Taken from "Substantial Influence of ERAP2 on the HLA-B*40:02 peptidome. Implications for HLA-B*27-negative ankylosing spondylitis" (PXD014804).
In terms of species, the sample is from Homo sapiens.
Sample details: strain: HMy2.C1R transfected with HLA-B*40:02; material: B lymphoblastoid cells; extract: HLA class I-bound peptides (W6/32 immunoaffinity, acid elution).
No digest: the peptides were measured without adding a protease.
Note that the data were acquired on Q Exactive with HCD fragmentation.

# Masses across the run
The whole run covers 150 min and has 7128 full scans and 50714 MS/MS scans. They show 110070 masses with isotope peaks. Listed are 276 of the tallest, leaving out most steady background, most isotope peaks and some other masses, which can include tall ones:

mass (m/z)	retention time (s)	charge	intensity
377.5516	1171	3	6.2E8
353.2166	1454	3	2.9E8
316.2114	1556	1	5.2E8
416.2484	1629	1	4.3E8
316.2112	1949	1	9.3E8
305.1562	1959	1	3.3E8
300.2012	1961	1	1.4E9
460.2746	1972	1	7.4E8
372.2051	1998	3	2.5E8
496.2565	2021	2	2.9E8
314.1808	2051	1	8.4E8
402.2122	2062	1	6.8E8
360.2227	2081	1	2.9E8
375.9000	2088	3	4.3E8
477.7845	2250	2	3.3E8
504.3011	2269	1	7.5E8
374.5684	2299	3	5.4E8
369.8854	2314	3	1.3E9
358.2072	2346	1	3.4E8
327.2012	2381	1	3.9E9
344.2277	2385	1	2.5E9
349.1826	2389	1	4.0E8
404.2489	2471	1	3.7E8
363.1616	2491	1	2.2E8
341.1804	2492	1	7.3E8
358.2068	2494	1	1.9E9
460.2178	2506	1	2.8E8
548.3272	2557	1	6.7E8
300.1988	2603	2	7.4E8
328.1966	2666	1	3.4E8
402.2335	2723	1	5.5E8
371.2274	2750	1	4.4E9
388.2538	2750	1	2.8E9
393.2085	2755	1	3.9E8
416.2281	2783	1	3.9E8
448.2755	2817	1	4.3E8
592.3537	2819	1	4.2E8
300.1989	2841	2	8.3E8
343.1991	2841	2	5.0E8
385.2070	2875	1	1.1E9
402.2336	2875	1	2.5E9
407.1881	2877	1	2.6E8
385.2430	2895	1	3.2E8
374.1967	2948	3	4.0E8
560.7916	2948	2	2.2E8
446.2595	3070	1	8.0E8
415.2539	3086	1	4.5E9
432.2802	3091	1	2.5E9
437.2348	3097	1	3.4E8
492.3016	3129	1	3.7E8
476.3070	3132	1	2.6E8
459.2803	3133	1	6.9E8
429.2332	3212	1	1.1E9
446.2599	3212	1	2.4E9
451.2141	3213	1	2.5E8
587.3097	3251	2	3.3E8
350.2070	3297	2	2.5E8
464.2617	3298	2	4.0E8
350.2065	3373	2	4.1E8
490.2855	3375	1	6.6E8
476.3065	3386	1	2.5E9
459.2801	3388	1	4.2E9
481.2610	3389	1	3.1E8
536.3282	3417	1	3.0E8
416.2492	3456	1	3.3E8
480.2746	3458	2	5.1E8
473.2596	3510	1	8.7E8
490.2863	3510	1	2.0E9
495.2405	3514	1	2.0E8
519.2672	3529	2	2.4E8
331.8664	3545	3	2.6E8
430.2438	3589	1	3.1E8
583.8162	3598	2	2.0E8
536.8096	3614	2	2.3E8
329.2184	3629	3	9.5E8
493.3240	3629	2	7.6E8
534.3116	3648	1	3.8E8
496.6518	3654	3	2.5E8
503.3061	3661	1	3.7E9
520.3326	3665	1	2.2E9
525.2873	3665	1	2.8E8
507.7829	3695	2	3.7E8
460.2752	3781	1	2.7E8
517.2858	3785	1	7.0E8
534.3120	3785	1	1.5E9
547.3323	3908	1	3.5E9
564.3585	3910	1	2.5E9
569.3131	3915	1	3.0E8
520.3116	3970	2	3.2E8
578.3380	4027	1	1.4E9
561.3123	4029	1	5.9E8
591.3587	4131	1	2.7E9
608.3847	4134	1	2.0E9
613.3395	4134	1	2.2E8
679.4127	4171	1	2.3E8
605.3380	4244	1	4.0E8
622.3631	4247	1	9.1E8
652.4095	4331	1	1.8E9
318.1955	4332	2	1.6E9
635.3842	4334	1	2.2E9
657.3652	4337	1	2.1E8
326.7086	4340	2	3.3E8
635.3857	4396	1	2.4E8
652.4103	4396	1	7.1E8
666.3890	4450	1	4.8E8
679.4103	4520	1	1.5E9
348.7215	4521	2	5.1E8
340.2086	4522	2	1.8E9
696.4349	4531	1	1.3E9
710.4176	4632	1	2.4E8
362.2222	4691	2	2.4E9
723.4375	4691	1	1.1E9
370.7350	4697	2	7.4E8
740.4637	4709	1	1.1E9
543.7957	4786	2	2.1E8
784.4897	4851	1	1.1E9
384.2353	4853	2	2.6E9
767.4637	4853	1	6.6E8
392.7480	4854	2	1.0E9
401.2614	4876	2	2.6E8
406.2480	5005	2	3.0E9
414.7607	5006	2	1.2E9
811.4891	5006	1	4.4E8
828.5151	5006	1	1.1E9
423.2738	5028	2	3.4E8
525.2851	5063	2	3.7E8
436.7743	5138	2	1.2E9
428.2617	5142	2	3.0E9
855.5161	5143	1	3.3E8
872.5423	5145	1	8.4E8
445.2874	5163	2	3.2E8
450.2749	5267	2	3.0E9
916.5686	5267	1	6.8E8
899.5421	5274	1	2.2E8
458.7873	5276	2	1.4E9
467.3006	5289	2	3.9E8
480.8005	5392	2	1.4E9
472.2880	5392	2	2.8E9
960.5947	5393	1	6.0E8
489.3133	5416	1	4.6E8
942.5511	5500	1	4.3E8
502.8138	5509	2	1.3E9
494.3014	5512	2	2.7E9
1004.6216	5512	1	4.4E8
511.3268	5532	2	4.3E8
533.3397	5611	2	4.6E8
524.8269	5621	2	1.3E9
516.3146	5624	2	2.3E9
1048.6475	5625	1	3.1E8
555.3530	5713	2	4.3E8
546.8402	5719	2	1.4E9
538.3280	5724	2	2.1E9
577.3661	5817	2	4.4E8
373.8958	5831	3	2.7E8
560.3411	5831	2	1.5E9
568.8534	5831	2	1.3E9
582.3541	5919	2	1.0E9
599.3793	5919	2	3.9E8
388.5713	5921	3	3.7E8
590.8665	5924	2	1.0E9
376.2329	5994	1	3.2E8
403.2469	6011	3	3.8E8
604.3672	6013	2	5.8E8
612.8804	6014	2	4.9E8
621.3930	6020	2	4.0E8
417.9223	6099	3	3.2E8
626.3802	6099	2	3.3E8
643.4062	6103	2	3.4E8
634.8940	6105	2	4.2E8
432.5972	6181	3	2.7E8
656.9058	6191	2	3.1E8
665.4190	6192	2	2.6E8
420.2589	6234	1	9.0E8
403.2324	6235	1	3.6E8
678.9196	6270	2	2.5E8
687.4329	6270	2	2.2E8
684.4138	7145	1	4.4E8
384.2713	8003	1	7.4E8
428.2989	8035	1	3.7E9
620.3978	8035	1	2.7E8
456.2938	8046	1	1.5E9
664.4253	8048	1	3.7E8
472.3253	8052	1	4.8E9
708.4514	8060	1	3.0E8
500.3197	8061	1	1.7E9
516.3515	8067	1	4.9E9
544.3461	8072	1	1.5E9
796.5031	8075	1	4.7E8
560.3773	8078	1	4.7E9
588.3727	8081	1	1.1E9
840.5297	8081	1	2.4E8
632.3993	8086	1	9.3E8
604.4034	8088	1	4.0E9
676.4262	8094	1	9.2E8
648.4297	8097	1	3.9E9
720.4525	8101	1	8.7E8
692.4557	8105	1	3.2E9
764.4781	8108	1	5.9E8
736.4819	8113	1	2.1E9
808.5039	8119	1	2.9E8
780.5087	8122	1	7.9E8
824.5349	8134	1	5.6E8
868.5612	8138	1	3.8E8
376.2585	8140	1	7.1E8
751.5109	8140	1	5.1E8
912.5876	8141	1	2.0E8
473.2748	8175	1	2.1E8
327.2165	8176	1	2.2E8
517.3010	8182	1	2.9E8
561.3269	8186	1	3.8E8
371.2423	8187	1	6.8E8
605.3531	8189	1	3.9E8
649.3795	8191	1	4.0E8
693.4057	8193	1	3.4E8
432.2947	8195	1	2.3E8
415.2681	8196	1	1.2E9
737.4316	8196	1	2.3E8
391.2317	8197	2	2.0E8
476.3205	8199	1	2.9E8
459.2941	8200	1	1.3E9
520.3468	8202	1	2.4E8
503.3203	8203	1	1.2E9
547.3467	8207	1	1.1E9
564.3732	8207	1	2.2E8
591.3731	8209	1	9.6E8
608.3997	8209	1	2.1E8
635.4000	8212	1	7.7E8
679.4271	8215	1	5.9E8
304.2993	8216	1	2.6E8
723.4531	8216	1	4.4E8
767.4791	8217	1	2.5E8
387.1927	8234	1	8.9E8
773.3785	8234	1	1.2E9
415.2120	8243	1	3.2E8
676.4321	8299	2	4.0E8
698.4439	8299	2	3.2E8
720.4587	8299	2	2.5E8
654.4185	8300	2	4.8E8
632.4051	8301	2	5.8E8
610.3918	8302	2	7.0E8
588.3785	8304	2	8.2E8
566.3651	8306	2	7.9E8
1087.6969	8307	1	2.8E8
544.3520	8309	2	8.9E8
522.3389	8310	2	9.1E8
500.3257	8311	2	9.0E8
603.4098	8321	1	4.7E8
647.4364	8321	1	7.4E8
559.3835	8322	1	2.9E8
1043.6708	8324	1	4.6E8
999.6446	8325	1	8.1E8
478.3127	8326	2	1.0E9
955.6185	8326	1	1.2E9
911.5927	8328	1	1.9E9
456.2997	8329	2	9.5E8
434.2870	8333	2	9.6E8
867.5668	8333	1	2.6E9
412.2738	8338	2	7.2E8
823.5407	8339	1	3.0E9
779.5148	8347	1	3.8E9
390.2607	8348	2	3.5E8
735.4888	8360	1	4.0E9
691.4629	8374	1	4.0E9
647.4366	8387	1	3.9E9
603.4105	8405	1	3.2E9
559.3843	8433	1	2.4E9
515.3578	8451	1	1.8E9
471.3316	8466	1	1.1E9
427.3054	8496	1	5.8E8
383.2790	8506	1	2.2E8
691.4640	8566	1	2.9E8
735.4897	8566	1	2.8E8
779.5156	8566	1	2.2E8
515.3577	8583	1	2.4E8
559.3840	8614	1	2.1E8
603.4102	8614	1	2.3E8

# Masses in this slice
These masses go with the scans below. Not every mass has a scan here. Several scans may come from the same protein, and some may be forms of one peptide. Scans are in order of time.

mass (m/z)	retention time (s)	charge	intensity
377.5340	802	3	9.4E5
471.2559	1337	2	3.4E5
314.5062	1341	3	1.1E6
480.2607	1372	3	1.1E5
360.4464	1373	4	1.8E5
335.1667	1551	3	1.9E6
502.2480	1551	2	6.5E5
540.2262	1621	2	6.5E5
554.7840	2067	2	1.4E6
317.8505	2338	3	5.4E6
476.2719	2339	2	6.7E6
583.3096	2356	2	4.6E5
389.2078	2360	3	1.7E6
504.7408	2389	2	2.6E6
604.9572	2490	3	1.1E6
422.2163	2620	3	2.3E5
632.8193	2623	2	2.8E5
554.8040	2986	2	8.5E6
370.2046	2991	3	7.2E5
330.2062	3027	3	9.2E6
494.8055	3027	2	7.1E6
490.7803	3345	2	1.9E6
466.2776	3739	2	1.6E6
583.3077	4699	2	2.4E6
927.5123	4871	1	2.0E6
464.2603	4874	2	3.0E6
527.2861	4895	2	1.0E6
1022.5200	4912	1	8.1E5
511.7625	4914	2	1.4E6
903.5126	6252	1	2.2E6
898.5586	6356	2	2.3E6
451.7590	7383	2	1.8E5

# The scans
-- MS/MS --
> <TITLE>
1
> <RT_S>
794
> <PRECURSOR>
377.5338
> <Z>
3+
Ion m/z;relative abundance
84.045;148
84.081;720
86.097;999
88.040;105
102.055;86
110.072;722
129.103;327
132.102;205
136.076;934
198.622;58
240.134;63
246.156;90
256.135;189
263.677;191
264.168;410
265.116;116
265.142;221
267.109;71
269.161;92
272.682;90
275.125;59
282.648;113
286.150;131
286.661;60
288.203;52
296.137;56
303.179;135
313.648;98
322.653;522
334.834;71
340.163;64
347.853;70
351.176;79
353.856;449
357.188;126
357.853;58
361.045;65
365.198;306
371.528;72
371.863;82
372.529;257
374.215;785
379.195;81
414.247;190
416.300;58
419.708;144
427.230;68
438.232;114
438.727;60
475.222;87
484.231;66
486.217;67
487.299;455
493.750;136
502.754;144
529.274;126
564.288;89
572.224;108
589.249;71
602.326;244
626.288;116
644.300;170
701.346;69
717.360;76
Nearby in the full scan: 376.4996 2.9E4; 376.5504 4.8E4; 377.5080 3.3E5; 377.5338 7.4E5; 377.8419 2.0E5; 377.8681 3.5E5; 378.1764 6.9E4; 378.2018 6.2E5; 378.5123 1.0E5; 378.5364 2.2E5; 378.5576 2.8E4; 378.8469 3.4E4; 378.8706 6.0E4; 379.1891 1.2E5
Top hit: REKDDIQRA - 0.99
Ion assignments:
  246.16 y2
  374.22 y3
  487.30 y4
  602.33 y5
  717.36 y6
  286.15 b2
  414.25 b3
  529.27 b4
  265.14 b4^2
  644.30 b5
  322.65 b5^2
  379.20 b6^2
  357.19 y3-NH3
  198.62 b3-H2O^2
  256.14 b4-H2O^2
  626.29 b5-H2O
  313.65 b5-H2O^2
  371.53 prec-H2O^3
  371.86 prec-NH3^3
  84.05 imm(E-H2O)
  84.08 imm(K-NH3)
  86.10 imm(L/I)
  88.04 imm(D)
  102.06 imm(E)

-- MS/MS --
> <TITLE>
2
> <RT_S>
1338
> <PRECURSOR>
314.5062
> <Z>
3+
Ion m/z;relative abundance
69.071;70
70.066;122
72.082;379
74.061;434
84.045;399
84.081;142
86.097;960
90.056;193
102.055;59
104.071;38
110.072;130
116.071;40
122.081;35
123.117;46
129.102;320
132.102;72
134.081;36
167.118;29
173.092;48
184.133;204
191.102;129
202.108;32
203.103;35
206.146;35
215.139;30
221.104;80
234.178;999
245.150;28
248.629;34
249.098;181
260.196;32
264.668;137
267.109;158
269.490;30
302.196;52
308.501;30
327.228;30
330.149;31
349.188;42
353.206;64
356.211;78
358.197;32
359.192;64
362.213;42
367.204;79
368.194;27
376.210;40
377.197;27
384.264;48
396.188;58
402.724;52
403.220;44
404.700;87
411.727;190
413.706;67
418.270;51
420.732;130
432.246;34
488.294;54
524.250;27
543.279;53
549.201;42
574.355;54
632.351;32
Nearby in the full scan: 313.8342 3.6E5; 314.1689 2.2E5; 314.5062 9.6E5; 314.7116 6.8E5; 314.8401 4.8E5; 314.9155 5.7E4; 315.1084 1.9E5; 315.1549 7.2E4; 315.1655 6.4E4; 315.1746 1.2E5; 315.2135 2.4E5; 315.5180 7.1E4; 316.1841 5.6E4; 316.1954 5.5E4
Top hit: TEHGVKVTA - 0.99
Ion assignments:
  90.06 y1
  191.10 y2
  418.27 y4
  574.36 y6
  356.21 y7^2
  420.73 y8^2
  524.25 b5
  376.21 b7^2
  173.09 y2-H2O
  411.73 y8-H2O^2
  367.20 b7-H2O^2
  74.06 a1
  203.10 a2
  308.50 prec-H2O^3
  384.26 internal-GVKV
  72.08 imm(V)
  84.05 imm(E-H2O)
  84.08 imm(K-NH3)
  102.06 imm(E)
  110.07 imm(H)

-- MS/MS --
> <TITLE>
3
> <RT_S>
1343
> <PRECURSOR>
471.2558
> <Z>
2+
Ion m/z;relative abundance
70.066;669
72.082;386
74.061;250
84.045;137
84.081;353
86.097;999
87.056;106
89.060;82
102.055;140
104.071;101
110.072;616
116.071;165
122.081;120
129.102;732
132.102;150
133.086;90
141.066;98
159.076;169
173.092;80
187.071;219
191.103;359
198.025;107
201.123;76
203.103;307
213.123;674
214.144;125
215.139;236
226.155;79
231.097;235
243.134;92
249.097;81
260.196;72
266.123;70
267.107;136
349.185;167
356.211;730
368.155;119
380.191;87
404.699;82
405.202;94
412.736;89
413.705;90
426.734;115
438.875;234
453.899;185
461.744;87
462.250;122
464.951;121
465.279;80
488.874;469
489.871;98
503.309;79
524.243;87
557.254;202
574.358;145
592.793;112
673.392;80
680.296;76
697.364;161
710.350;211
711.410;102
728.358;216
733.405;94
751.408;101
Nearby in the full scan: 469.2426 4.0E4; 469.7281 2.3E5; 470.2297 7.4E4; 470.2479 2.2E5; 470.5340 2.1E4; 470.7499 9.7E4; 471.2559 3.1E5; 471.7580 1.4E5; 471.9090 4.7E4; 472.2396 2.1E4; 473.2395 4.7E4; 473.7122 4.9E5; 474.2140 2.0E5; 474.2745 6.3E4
Same neutral mass as scan 2, in a different charge state and at about the same time. Recurring here: that scan's b5, y2, y6 and y7^2.
Top hit: TEHGVKVTA - 0.99
Ion assignments:
  191.10 y2
  574.36 y6
  711.41 y7
  356.21 y7^2
  231.10 b2
  368.16 b3
  524.24 b5
  751.41 b7
  426.73 b8^2
  173.09 y2-H2O
  201.12 y4-NH3^2
  733.41 b7-H2O
  74.06 a1
  203.10 a2
  462.25 prec-H2O^2
  72.08 imm(V)
  84.05 imm(E-H2O)
  84.08 imm(K-NH3)
  102.06 imm(E)
  110.07 imm(H)

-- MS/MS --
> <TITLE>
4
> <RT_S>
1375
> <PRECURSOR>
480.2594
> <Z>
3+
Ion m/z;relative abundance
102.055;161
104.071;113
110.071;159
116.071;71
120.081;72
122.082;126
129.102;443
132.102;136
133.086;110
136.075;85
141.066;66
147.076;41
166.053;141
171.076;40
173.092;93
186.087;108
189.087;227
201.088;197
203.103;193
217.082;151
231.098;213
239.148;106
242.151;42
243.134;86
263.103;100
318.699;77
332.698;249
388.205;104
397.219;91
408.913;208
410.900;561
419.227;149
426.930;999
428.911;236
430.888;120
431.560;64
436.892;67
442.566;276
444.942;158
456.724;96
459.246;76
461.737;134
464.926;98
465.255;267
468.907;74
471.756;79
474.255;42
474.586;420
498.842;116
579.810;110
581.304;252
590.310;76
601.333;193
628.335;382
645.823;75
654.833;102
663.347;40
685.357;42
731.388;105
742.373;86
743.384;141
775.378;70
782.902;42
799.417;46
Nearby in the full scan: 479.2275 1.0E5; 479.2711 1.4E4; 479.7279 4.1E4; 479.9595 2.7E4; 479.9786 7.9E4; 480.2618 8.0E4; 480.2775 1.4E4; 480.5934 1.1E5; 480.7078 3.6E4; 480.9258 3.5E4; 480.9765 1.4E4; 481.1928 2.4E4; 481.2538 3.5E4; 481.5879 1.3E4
Top hit: REKIHEEKEQL - 0.99
Ion assignments:
  132.10 y1
  775.38 y6
  456.72 y7^2
  332.70 b5^2
  397.22 b6^2
  461.74 b7^2
  590.31 b9^2
  242.15 y2-H2O
  243.13 y2-NH3
  628.34 y5-H2O
  581.30 b9-H2O^2
  645.82 b10-NH3^2
  474.26 prec-H2O^3
  474.59 prec-NH3^3
  102.06 imm(E)
  110.07 imm(H)

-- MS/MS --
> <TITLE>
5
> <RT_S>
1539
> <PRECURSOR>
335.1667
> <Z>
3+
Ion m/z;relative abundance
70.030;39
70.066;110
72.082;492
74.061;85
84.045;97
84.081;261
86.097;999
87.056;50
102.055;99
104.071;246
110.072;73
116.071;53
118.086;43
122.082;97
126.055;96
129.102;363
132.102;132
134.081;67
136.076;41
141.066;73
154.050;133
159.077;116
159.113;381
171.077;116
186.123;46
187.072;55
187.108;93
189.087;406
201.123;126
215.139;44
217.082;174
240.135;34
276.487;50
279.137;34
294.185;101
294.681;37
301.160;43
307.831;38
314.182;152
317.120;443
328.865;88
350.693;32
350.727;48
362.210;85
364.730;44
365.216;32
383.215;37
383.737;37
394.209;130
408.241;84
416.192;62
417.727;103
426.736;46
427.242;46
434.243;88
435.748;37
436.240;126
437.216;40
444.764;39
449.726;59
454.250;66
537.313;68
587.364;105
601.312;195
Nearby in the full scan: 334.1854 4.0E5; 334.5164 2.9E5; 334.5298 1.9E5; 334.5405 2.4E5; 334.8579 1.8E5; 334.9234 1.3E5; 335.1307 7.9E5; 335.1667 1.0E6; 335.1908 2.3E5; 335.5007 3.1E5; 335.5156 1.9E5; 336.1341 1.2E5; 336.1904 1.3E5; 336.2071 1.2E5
Top hit: SESVGKHM(+15.99)L - 0.99
Ion assignments:
  132.10 y1
  279.14 y2
  416.19 y3
  601.31 y5
  301.16 y5^2
  350.69 y6^2
  394.21 y7^2
  217.08 b2
  215.14 y2-CH4SO
  537.31 y5-CH4SO
  362.21 y7-CH4SO^2
  449.73 y8-H2O^2
  189.09 a2
  72.08 imm(V)
  84.05 imm(E-H2O)
  84.08 imm(K-NH3)
  86.10 imm(L/I)
  102.06 imm(E)
  110.07 imm(H)

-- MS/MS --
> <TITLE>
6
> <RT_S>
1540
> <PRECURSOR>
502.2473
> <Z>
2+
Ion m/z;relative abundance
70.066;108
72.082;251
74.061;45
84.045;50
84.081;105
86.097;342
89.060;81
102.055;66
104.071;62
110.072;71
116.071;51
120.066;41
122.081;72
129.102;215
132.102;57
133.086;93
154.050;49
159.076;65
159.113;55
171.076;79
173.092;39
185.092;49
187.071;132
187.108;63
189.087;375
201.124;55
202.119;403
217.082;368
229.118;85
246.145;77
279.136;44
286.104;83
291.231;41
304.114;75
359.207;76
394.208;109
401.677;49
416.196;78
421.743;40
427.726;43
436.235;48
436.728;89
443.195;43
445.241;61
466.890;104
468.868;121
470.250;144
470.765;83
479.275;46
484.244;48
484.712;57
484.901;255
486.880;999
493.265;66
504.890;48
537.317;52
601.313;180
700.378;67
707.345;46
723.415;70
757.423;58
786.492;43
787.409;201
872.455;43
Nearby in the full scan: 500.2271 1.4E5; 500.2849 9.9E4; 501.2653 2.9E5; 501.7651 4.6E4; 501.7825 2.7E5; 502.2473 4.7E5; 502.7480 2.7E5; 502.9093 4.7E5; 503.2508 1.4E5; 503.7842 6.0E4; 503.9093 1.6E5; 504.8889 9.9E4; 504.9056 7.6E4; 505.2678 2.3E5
Same neutral mass as scan 5, in a different charge state and at about the same time. Recurring here: scan 5's b2, y1, y2, y3, y5 and y7^2.
Top hit: SESVGKHM(+15.99)L - 0.99
Ion assignments:
  132.10 y1
  279.14 y2
  416.20 y3
  601.31 y5
  700.38 y6
  787.41 y7
  394.21 y7^2
  217.08 b2
  304.11 b3
  537.32 y5-CH4SO
  723.42 y7-CH4SO
  286.10 b3-H2O
  707.35 b7-H2O
  189.09 a2
  470.25 prec-CH4SO^2
  72.08 imm(V)
  84.05 imm(E-H2O)
  84.08 imm(K-NH3)
  86.10 imm(L/I)
  102.06 imm(E)
  110.07 imm(H)

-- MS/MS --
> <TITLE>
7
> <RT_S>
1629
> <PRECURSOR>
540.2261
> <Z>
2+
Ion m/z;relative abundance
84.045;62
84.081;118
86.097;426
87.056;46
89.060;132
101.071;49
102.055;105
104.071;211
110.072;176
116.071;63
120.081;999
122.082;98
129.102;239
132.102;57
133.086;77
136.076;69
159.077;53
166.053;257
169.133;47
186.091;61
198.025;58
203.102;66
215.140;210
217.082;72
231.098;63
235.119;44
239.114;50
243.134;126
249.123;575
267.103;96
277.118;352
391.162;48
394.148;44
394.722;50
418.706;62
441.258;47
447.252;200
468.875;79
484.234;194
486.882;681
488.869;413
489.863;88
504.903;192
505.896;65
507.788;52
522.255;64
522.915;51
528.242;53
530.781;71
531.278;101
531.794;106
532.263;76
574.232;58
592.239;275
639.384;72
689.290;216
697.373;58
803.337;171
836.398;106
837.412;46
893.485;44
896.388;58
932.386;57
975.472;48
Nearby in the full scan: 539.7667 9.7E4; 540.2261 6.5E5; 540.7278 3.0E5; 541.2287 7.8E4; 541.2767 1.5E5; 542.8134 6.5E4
Top hit: FENPHTSTM(+15.99) - 0.99
Ion assignments:
  166.05 y1
  267.10 y2
  592.24 y5
  689.29 y6
  803.34 y7
  932.39 y8
  277.12 b2
  391.16 b3
  203.10 y2-CH4SO
  528.24 y5-CH4SO
  574.23 y5-H2O
  896.39 b8-H2O
  249.12 a2
  84.05 imm(E-H2O)
  87.06 imm(N)
  102.06 imm(E)
  110.07 imm(H)
  120.08 imm(F)

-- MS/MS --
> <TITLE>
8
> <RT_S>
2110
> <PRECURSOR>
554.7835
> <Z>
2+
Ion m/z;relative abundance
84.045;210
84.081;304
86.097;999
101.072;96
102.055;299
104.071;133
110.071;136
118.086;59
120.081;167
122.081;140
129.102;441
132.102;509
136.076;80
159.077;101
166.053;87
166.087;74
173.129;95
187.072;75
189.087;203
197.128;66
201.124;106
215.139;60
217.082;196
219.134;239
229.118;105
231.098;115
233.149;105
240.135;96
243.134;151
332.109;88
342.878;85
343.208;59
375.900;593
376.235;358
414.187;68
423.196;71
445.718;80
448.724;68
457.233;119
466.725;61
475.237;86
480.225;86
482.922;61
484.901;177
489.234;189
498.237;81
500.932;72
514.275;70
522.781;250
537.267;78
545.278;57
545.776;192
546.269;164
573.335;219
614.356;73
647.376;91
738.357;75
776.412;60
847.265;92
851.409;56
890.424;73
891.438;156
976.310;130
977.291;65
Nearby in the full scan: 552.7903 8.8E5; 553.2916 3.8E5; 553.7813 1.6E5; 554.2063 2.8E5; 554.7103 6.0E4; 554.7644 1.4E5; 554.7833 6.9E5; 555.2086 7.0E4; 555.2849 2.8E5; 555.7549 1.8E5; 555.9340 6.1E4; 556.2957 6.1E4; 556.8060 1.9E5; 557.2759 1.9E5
Top hit: KEKIDM(+15.99)ESL - 0.99
Ion assignments:
  132.10 y1
  219.13 y2
  614.36 b5
  890.42 b7
  445.72 b7^2
  489.23 b8^2
  201.12 y2-H2O
  240.14 b2-H2O
  480.23 b8-H2O^2
  522.78 prec-CH4SO^2
  545.78 prec-H2O^2
  546.27 prec-NH3^2
  84.05 imm(E-H2O)
  84.08 imm(K-NH3)
  86.10 imm(L/I)
  102.06 imm(E)

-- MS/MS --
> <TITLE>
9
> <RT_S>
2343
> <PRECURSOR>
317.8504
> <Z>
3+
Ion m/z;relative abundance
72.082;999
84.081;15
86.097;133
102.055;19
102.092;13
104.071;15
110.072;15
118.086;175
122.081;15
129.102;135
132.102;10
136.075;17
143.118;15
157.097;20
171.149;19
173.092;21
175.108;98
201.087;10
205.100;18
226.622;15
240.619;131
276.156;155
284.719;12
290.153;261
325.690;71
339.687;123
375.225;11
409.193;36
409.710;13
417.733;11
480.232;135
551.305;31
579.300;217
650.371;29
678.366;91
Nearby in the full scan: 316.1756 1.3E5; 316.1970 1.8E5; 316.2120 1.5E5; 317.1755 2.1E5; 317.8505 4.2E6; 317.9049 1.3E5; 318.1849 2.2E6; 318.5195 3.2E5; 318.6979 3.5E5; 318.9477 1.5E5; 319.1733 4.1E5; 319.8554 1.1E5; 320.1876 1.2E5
Top hit: RDHAVVVGV - 0.99
Ion assignments:
  118.09 y1
  175.11 y2
  409.19 b3
  205.10 b3^2
  480.23 b4
  240.62 b4^2
  579.30 b5
  290.15 b5^2
  678.37 b6
  339.69 b6^2
  417.73 b8^2
  157.10 y2-H2O
  551.31 a5
  650.37 a6
  72.08 imm(V)
  110.07 imm(H)

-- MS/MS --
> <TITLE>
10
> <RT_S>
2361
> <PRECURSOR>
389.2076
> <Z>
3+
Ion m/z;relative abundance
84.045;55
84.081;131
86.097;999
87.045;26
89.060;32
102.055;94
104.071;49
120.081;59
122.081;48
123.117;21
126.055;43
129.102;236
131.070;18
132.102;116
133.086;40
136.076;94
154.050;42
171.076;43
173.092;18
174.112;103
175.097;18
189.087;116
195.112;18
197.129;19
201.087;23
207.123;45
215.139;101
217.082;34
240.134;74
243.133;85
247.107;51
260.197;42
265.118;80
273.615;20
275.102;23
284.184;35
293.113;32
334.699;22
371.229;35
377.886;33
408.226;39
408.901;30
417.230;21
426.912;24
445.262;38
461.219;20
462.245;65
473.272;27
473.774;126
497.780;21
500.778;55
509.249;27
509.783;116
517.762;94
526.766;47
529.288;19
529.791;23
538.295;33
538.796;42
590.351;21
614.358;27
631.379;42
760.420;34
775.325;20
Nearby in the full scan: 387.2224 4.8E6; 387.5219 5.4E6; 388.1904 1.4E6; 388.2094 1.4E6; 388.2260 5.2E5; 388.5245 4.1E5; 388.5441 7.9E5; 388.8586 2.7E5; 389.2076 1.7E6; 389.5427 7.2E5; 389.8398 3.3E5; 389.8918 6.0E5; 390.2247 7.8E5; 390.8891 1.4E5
Top hit: IEYENKEKL - 0.99
Ion assignments:
  132.10 y1
  260.20 y2
  631.38 y5
  760.42 y6
  462.25 y7^2
  526.77 y8^2
  243.13 b2
  517.76 b8^2
  371.23 y3-H2O
  509.25 b8-NH3^2
  215.14 a2
  265.12 internal-EY-CO
  275.10 internal-EY-H2O
  293.11 internal-EY
  84.05 imm(E-H2O)
  84.08 imm(K-NH3)
  86.10 imm(L/I)
  102.06 imm(E)
  136.08 imm(Y)

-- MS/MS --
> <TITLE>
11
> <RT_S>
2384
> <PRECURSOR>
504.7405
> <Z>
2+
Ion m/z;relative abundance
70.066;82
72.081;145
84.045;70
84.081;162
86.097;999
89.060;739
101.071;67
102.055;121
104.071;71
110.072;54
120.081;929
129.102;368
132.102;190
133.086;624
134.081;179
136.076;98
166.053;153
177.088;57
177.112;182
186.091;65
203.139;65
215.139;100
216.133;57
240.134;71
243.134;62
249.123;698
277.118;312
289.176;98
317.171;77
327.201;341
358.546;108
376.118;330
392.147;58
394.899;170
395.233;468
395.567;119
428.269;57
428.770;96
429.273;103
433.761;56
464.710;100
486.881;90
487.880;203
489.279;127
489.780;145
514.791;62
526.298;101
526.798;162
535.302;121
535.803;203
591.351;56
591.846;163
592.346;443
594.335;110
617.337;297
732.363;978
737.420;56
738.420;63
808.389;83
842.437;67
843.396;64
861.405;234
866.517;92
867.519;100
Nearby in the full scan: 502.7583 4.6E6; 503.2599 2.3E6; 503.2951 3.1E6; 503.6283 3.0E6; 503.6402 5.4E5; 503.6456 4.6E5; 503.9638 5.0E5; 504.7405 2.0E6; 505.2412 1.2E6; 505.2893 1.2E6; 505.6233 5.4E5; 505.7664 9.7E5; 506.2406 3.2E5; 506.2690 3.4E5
Top hit: FEDGGRQSL - 0.95
Ion assignments:
  132.10 y1
  617.34 y6
  732.36 y7
  861.41 y8
  277.12 b2
  392.15 b3
  843.40 y8-H2O
  249.12 a2
  84.05 imm(E-H2O)
  86.10 imm(L/I)
  101.07 imm(Q)
  102.06 imm(E)
  120.08 imm(F)

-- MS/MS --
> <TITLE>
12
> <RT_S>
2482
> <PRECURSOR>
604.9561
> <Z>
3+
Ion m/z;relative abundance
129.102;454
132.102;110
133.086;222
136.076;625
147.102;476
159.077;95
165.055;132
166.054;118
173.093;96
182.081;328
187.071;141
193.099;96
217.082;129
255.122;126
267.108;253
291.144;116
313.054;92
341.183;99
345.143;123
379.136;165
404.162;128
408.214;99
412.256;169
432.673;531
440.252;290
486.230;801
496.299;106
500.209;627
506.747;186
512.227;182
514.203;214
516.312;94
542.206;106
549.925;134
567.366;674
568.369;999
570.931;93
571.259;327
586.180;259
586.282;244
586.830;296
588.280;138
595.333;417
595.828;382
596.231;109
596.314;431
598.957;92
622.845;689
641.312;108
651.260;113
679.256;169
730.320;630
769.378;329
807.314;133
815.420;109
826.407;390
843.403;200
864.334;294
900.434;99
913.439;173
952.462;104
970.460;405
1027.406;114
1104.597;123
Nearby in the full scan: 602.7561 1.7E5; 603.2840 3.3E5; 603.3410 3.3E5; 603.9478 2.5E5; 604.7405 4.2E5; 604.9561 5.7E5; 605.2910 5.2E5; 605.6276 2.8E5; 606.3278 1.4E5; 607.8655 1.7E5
Top hit: no peptide assigned

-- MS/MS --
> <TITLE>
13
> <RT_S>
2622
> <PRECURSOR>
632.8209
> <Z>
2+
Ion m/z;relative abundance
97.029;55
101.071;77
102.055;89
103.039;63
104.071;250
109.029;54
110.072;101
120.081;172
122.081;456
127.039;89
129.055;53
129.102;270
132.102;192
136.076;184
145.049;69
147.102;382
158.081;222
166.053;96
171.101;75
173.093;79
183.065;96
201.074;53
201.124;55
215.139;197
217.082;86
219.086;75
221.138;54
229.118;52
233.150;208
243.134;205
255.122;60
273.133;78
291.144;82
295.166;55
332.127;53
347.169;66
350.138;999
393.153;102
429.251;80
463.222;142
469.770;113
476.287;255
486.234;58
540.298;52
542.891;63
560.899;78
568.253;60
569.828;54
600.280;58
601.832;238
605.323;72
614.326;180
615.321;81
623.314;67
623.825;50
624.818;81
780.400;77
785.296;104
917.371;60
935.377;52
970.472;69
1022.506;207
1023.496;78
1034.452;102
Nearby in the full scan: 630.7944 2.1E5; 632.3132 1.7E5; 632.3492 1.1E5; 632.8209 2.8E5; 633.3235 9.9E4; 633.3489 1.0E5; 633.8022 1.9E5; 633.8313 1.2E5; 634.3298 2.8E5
Top hit: IENQNSRQYL - 0.90
Ion assignments:
  132.10 y1
  295.17 y2
  780.40 y6
  1022.51 y8
  243.13 b2
  970.47 b8
  215.14 a2
  101.07 imm(Q)
  102.06 imm(E)
  136.08 imm(Y)

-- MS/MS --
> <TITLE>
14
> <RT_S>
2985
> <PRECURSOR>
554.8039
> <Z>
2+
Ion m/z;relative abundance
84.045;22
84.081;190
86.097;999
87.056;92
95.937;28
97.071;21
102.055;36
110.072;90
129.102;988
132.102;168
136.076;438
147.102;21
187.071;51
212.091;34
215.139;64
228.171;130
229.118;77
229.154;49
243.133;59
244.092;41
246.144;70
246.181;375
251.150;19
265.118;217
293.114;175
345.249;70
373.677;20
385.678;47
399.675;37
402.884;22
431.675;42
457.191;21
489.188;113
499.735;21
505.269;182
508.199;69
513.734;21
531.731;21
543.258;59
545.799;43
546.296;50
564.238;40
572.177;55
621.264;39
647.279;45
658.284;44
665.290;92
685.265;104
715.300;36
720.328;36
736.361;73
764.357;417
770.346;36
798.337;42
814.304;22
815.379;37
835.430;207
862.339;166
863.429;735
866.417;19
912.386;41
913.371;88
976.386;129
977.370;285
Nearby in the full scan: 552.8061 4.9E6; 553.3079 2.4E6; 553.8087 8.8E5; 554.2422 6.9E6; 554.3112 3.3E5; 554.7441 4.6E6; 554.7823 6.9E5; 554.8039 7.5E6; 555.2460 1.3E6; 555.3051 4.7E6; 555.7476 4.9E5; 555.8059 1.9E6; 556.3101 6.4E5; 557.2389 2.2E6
Top hit: RDYETVVKV - 0.95
Ion assignments:
  246.18 y2
  345.25 y3
  564.24 b4
  665.29 b5
  764.36 b6
  863.43 b7
  228.17 y2-H2O
  229.15 y2-NH3
  647.28 b5-H2O
  373.68 b6-H2O^2
  736.36 a6
  835.43 a7
  545.80 prec-H2O^2
  546.30 prec-NH3^2
  84.05 imm(E-H2O)
  84.08 imm(K-NH3)
  102.06 imm(E)
  136.08 imm(Y)
Probable second peptide in the scan: YEIHDGM(+15.99)NL (2+, m/z 554.24): y1 132.10, y2 246.14, b2 293.11, b4 543.26, b5 658.28, b6 715.30, b7 862.34, b8 976.39

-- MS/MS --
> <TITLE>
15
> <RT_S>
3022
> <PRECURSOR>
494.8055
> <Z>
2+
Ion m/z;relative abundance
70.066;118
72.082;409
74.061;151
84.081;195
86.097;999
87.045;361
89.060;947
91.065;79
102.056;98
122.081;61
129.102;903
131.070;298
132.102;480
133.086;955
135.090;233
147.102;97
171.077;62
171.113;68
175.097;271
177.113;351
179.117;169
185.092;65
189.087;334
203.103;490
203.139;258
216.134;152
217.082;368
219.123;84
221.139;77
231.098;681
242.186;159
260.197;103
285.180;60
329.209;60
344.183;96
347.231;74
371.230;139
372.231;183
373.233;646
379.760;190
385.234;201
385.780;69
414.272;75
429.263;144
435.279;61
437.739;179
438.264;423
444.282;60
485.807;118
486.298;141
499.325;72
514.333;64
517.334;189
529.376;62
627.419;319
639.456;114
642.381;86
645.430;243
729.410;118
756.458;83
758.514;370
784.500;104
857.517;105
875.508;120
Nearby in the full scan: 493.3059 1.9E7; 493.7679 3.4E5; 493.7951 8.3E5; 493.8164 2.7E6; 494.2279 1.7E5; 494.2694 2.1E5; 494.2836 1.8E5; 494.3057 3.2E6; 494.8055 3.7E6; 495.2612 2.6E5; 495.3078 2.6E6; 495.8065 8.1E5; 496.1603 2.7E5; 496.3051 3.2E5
Top hit: TELKGLSKI - 0.98
Ion assignments:
  132.10 y1
  260.20 y2
  347.23 y3
  517.33 y5
  645.43 y6
  758.51 y7
  379.76 y7^2
  444.28 y8^2
  231.10 b2
  344.18 b3
  642.38 b6
  729.41 b7
  857.52 b8
  429.26 b8^2
  242.19 y2-H2O
  499.33 y5-H2O
  627.42 y6-H2O
  435.28 y8-H2O^2
  74.06 a1
  203.10 a2
  485.81 prec-H2O^2
  486.30 prec-NH3^2
  371.23 internal-ELK
  84.08 imm(K-NH3)
  86.10 imm(L/I)
  102.06 imm(E)

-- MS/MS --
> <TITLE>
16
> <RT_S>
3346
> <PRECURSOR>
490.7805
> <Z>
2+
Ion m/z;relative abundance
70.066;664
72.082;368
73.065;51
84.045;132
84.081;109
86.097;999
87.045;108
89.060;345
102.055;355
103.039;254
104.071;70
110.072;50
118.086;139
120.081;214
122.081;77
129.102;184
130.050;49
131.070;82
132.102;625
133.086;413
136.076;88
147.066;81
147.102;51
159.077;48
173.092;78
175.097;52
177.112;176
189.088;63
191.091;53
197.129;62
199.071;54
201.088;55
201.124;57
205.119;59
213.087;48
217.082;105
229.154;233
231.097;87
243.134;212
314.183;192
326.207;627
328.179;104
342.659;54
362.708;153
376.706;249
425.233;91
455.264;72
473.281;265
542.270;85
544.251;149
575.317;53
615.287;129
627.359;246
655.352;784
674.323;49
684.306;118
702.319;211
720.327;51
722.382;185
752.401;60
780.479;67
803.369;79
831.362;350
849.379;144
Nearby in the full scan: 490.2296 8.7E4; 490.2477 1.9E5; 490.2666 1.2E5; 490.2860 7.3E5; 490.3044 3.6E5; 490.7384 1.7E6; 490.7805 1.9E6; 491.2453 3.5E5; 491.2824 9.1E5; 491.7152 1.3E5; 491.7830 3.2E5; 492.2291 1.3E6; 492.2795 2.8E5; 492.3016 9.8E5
Top hit: AEARNLPPL - 0.98
Ion assignments:
  132.10 y1
  229.15 y2
  326.21 y3
  780.48 y7
  455.26 y8^2
  201.09 b2
  542.27 b5
  655.35 b6
  328.18 b6^2
  752.40 b7
  376.71 b7^2
  425.23 b8^2
  173.09 a2
  627.36 a6
  70.07 imm(P)
  84.05 imm(E-H2O)
  86.10 imm(L/I)
  102.06 imm(E)

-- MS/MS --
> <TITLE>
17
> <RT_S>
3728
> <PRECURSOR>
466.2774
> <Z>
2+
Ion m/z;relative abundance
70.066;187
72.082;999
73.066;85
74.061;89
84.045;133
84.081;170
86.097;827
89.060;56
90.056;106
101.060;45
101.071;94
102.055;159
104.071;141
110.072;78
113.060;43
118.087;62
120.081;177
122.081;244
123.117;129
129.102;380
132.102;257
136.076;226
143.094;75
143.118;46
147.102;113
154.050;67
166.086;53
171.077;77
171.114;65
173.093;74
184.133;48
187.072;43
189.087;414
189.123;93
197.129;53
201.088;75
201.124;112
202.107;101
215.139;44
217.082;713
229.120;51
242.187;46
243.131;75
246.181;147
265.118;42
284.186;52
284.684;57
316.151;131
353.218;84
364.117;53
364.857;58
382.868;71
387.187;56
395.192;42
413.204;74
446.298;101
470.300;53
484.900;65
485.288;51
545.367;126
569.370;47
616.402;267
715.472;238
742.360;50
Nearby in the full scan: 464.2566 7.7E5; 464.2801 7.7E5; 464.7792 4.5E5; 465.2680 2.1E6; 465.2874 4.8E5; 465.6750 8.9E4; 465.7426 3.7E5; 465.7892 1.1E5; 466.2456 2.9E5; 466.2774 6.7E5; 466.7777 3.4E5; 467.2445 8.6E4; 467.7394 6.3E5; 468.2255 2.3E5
Top hit: SEVAVSIKV - 0.99
Ion assignments:
  118.09 y1
  246.18 y2
  446.30 y4
  545.37 y5
  616.40 y6
  715.47 y7
  217.08 b2
  316.15 b3
  387.19 b4
  215.14 y4-NH3^2
  189.09 a2
  143.12 internal-VA-CO
  171.11 internal-VA
  201.12 internal-SI
  229.12 internal-EV
  242.19 internal-IK
  72.08 imm(V)
  84.05 imm(E-H2O)
  84.08 imm(K-NH3)
  86.10 imm(L/I)
  102.06 imm(E)

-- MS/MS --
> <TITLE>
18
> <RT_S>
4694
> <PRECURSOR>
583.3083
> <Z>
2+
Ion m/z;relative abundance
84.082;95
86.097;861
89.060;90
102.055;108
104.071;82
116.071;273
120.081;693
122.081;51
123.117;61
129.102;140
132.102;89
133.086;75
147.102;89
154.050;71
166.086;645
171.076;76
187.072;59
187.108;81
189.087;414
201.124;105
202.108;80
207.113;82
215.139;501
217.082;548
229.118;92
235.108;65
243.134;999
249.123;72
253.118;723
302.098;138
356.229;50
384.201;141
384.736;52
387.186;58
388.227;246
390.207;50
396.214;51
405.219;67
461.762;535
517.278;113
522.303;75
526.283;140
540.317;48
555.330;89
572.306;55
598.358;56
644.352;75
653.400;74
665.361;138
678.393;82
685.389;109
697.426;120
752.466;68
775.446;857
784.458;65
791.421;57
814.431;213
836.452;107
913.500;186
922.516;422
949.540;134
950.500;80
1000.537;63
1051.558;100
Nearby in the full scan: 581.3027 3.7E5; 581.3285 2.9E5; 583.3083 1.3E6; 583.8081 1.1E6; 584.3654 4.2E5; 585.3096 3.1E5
Top hit: SELNKIEVSF - 0.99
Ion assignments:
  166.09 y1
  253.12 y2
  836.45 y7
  949.54 y8
  217.08 b2
  572.31 b5
  685.39 b6
  814.43 b7
  913.50 b8
  1000.54 b9
  235.11 y2-H2O
  189.09 a2
  356.23 internal-LNK
  84.08 imm(K-NH3)
  86.10 imm(L/I)
  102.06 imm(E)
  120.08 imm(F)

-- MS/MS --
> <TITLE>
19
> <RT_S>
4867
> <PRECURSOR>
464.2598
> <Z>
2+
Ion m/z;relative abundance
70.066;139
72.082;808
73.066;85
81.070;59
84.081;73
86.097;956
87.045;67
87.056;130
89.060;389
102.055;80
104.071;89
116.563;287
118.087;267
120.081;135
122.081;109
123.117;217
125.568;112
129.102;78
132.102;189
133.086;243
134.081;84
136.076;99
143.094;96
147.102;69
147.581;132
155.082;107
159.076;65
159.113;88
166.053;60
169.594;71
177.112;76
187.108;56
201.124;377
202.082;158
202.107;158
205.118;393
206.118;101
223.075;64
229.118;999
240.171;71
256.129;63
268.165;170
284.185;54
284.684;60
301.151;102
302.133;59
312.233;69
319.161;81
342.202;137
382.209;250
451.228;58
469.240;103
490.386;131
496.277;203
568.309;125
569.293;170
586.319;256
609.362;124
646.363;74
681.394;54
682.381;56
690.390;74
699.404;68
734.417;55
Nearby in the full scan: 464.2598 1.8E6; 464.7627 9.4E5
Top hit: VELPGINSV - 0.99
Ion assignments:
  118.09 y1
  205.12 y2
  319.16 y3
  586.32 y6
  699.40 y7
  229.12 b2
  342.20 b3
  496.28 b5
  609.36 b6
  187.11 y2-H2O
  301.15 y3-H2O
  302.13 y3-NH3
  568.31 y6-H2O
  569.29 y6-NH3
  681.39 y7-H2O
  682.38 y7-NH3
  201.12 a2
  155.08 internal-PG
  202.08 internal-NS
  268.17 internal-LPG
  382.21 internal-PGIN
  469.24 internal-PGINS
  70.07 imm(P)
  72.08 imm(V)
  86.10 imm(L/I)
  87.06 imm(N)
  102.06 imm(E)

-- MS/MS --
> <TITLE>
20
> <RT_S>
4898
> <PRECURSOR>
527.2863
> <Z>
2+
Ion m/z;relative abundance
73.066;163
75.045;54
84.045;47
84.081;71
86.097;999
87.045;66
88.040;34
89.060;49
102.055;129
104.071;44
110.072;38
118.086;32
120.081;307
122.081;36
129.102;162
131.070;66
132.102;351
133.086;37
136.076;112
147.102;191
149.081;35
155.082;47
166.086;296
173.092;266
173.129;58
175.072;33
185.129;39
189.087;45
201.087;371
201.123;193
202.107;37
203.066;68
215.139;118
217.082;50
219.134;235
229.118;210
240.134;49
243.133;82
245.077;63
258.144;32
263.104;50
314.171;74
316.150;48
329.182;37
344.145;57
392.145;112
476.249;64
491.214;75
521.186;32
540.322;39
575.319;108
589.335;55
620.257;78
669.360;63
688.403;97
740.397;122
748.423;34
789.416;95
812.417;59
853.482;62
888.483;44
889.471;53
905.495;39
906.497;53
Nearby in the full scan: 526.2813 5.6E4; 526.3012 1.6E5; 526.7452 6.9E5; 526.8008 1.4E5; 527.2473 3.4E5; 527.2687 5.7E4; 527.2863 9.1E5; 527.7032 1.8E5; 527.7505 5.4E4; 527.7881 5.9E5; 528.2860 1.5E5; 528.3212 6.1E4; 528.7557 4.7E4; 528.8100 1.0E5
Top hit: AEIAEKFVF - 0.99
Ion assignments:
  166.09 y1
  540.32 y4
  669.36 y5
  740.40 y6
  853.48 y7
  201.09 b2
  314.17 b3
  789.42 b7
  888.48 b8
  173.09 a2
  329.18 internal-AEK
  476.25 internal-AEKF
  84.05 imm(E-H2O)
  84.08 imm(K-NH3)
  86.10 imm(L/I)
  102.06 imm(E)
  120.08 imm(F)

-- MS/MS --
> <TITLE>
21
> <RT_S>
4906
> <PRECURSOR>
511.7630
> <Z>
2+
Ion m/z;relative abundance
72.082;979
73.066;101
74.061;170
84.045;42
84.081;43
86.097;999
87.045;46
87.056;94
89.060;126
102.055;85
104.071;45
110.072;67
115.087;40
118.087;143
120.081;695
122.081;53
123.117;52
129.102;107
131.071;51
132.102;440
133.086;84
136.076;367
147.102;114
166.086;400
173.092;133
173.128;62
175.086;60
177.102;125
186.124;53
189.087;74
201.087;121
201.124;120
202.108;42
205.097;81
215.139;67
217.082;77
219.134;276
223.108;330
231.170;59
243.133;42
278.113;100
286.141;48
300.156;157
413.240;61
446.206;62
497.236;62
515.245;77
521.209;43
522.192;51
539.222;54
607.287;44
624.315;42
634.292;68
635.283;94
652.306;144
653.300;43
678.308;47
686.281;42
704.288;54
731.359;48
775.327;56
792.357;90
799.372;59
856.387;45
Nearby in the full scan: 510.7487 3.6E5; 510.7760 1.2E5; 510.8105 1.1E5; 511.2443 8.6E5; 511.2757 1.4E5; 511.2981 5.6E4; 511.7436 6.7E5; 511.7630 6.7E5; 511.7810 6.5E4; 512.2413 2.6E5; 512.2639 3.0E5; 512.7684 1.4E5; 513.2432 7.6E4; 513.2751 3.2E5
Top hit: AEGGSLYNVL - 0.98
Ion assignments:
  132.10 y1
  231.17 y2
  201.09 b2
  515.25 b6
  678.31 b7
  792.36 b8
  497.24 b6-H2O
  775.33 b8-NH3
  173.09 a2
  72.08 imm(V)
  84.05 imm(E-H2O)
  86.10 imm(L/I)
  87.06 imm(N)
  102.06 imm(E)
  136.08 imm(Y)

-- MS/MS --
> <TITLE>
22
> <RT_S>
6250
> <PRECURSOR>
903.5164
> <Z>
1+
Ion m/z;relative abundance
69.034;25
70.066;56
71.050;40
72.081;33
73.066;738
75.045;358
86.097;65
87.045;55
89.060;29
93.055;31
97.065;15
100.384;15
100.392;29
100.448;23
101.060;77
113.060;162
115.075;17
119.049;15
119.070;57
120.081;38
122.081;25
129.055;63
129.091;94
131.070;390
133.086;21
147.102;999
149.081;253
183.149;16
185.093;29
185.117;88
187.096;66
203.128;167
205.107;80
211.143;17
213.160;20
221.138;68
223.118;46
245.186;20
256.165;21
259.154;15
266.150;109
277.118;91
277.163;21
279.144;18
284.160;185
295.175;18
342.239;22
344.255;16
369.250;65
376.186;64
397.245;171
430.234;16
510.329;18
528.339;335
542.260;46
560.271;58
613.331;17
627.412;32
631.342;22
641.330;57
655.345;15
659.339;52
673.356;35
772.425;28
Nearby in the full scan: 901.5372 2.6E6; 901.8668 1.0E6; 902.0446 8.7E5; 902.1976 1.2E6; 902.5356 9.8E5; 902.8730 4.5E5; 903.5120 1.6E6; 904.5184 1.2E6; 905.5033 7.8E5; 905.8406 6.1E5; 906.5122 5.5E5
Top hit: FEVPSVLL - 0.99
Ion assignments:
  245.19 y2
  344.26 y3
  528.34 y5
  627.41 y6
  277.12 b2
  376.19 b3
  560.27 b5
  659.34 b6
  772.43 b7
  510.33 y5-H2O
  542.26 b5-H2O
  641.33 b6-H2O
  631.34 a6
  70.07 imm(P)
  72.08 imm(V)
  86.10 imm(L/I)
  120.08 imm(F)

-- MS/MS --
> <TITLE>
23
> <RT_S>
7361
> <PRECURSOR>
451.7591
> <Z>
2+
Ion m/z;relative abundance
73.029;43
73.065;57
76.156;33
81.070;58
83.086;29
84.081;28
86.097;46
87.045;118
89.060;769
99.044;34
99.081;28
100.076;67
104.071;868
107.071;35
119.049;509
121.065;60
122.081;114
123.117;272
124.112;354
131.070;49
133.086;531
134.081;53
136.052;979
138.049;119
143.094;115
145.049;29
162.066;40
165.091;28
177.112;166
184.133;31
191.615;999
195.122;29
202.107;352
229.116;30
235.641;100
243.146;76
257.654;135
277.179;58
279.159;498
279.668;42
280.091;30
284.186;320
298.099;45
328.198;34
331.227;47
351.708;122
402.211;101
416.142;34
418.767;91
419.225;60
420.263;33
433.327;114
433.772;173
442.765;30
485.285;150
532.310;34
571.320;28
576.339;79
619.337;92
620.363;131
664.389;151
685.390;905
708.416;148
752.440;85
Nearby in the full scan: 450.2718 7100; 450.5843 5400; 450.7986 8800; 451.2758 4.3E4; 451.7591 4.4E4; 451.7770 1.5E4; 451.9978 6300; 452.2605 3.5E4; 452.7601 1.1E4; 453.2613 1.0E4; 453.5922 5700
Top hit: unidentified

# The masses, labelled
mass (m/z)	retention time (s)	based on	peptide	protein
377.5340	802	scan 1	REKDDIQRA	LCP1
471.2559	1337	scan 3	TEHGVKVTA	CAD
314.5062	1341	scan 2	TEHGVKVTA	CAD
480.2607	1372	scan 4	REKIHEEKEQL	OPTN
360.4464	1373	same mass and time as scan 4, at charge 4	REKIHEEKEQL	OPTN
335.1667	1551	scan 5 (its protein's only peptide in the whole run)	SESVGKHM(+15.99)L	UBXN7 (rests on one peptide)
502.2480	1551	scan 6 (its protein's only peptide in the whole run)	SESVGKHM(+15.99)L	UBXN7 (rests on one peptide)
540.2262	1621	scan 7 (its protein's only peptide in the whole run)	FENPHTSTM(+15.99)	KCND2 (rests on one peptide)
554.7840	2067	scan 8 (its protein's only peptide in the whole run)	KEKIDM(+15.99)ESL	SEC23IP (rests on one peptide)
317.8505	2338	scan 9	RDHAVVVGV	FBLL1 (or a close relative)
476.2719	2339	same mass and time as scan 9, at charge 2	RDHAVVVGV	FBLL1 (or a close relative)
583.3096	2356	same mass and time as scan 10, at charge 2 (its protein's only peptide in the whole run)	IEYENKEKL	RTN4 (rests on one peptide)
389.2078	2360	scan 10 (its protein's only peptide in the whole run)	IEYENKEKL	RTN4 (rests on one peptide)
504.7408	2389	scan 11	FEDGGRQSL	OPTN
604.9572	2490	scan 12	no label	-
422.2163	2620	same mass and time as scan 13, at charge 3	IENQNSRQYL	HDAC3
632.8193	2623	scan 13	IENQNSRQYL	HDAC3
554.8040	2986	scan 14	RDYETVVKV	PPP5C
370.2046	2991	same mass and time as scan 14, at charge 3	RDYETVVKV	PPP5C
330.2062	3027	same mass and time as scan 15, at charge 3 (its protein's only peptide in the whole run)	TELKGLSKI	ATP2A2 (rests on one peptide)
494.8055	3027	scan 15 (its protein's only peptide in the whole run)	TELKGLSKI	ATP2A2 (rests on one peptide)
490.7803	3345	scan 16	AEARNLPPL	COPS7A
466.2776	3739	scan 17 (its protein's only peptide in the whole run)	SEVAVSIKV	ZNF292 (rests on one peptide)
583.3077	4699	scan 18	SELNKIEVSF	NOL11
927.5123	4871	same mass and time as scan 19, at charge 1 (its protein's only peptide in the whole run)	VELPGINSV	PIH1D2 (rests on one peptide)
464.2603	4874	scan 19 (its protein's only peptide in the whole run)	VELPGINSV	PIH1D2 (rests on one peptide)
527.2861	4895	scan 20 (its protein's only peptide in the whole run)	AEIAEKFVF	DYNC2LI1 (rests on one peptide)
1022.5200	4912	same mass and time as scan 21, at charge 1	AEGGSLYNVL	MAP3K7
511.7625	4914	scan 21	AEGGSLYNVL	MAP3K7
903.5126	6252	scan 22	FEVPSVLL	ACTR10
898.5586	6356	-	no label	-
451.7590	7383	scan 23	no label	-

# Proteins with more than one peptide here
- Scans 4 and 11: 2 peptides of Optineurin (OPTN, Q96CV9). These scans cover residues 482-492 and 506-514 of its 577 residues.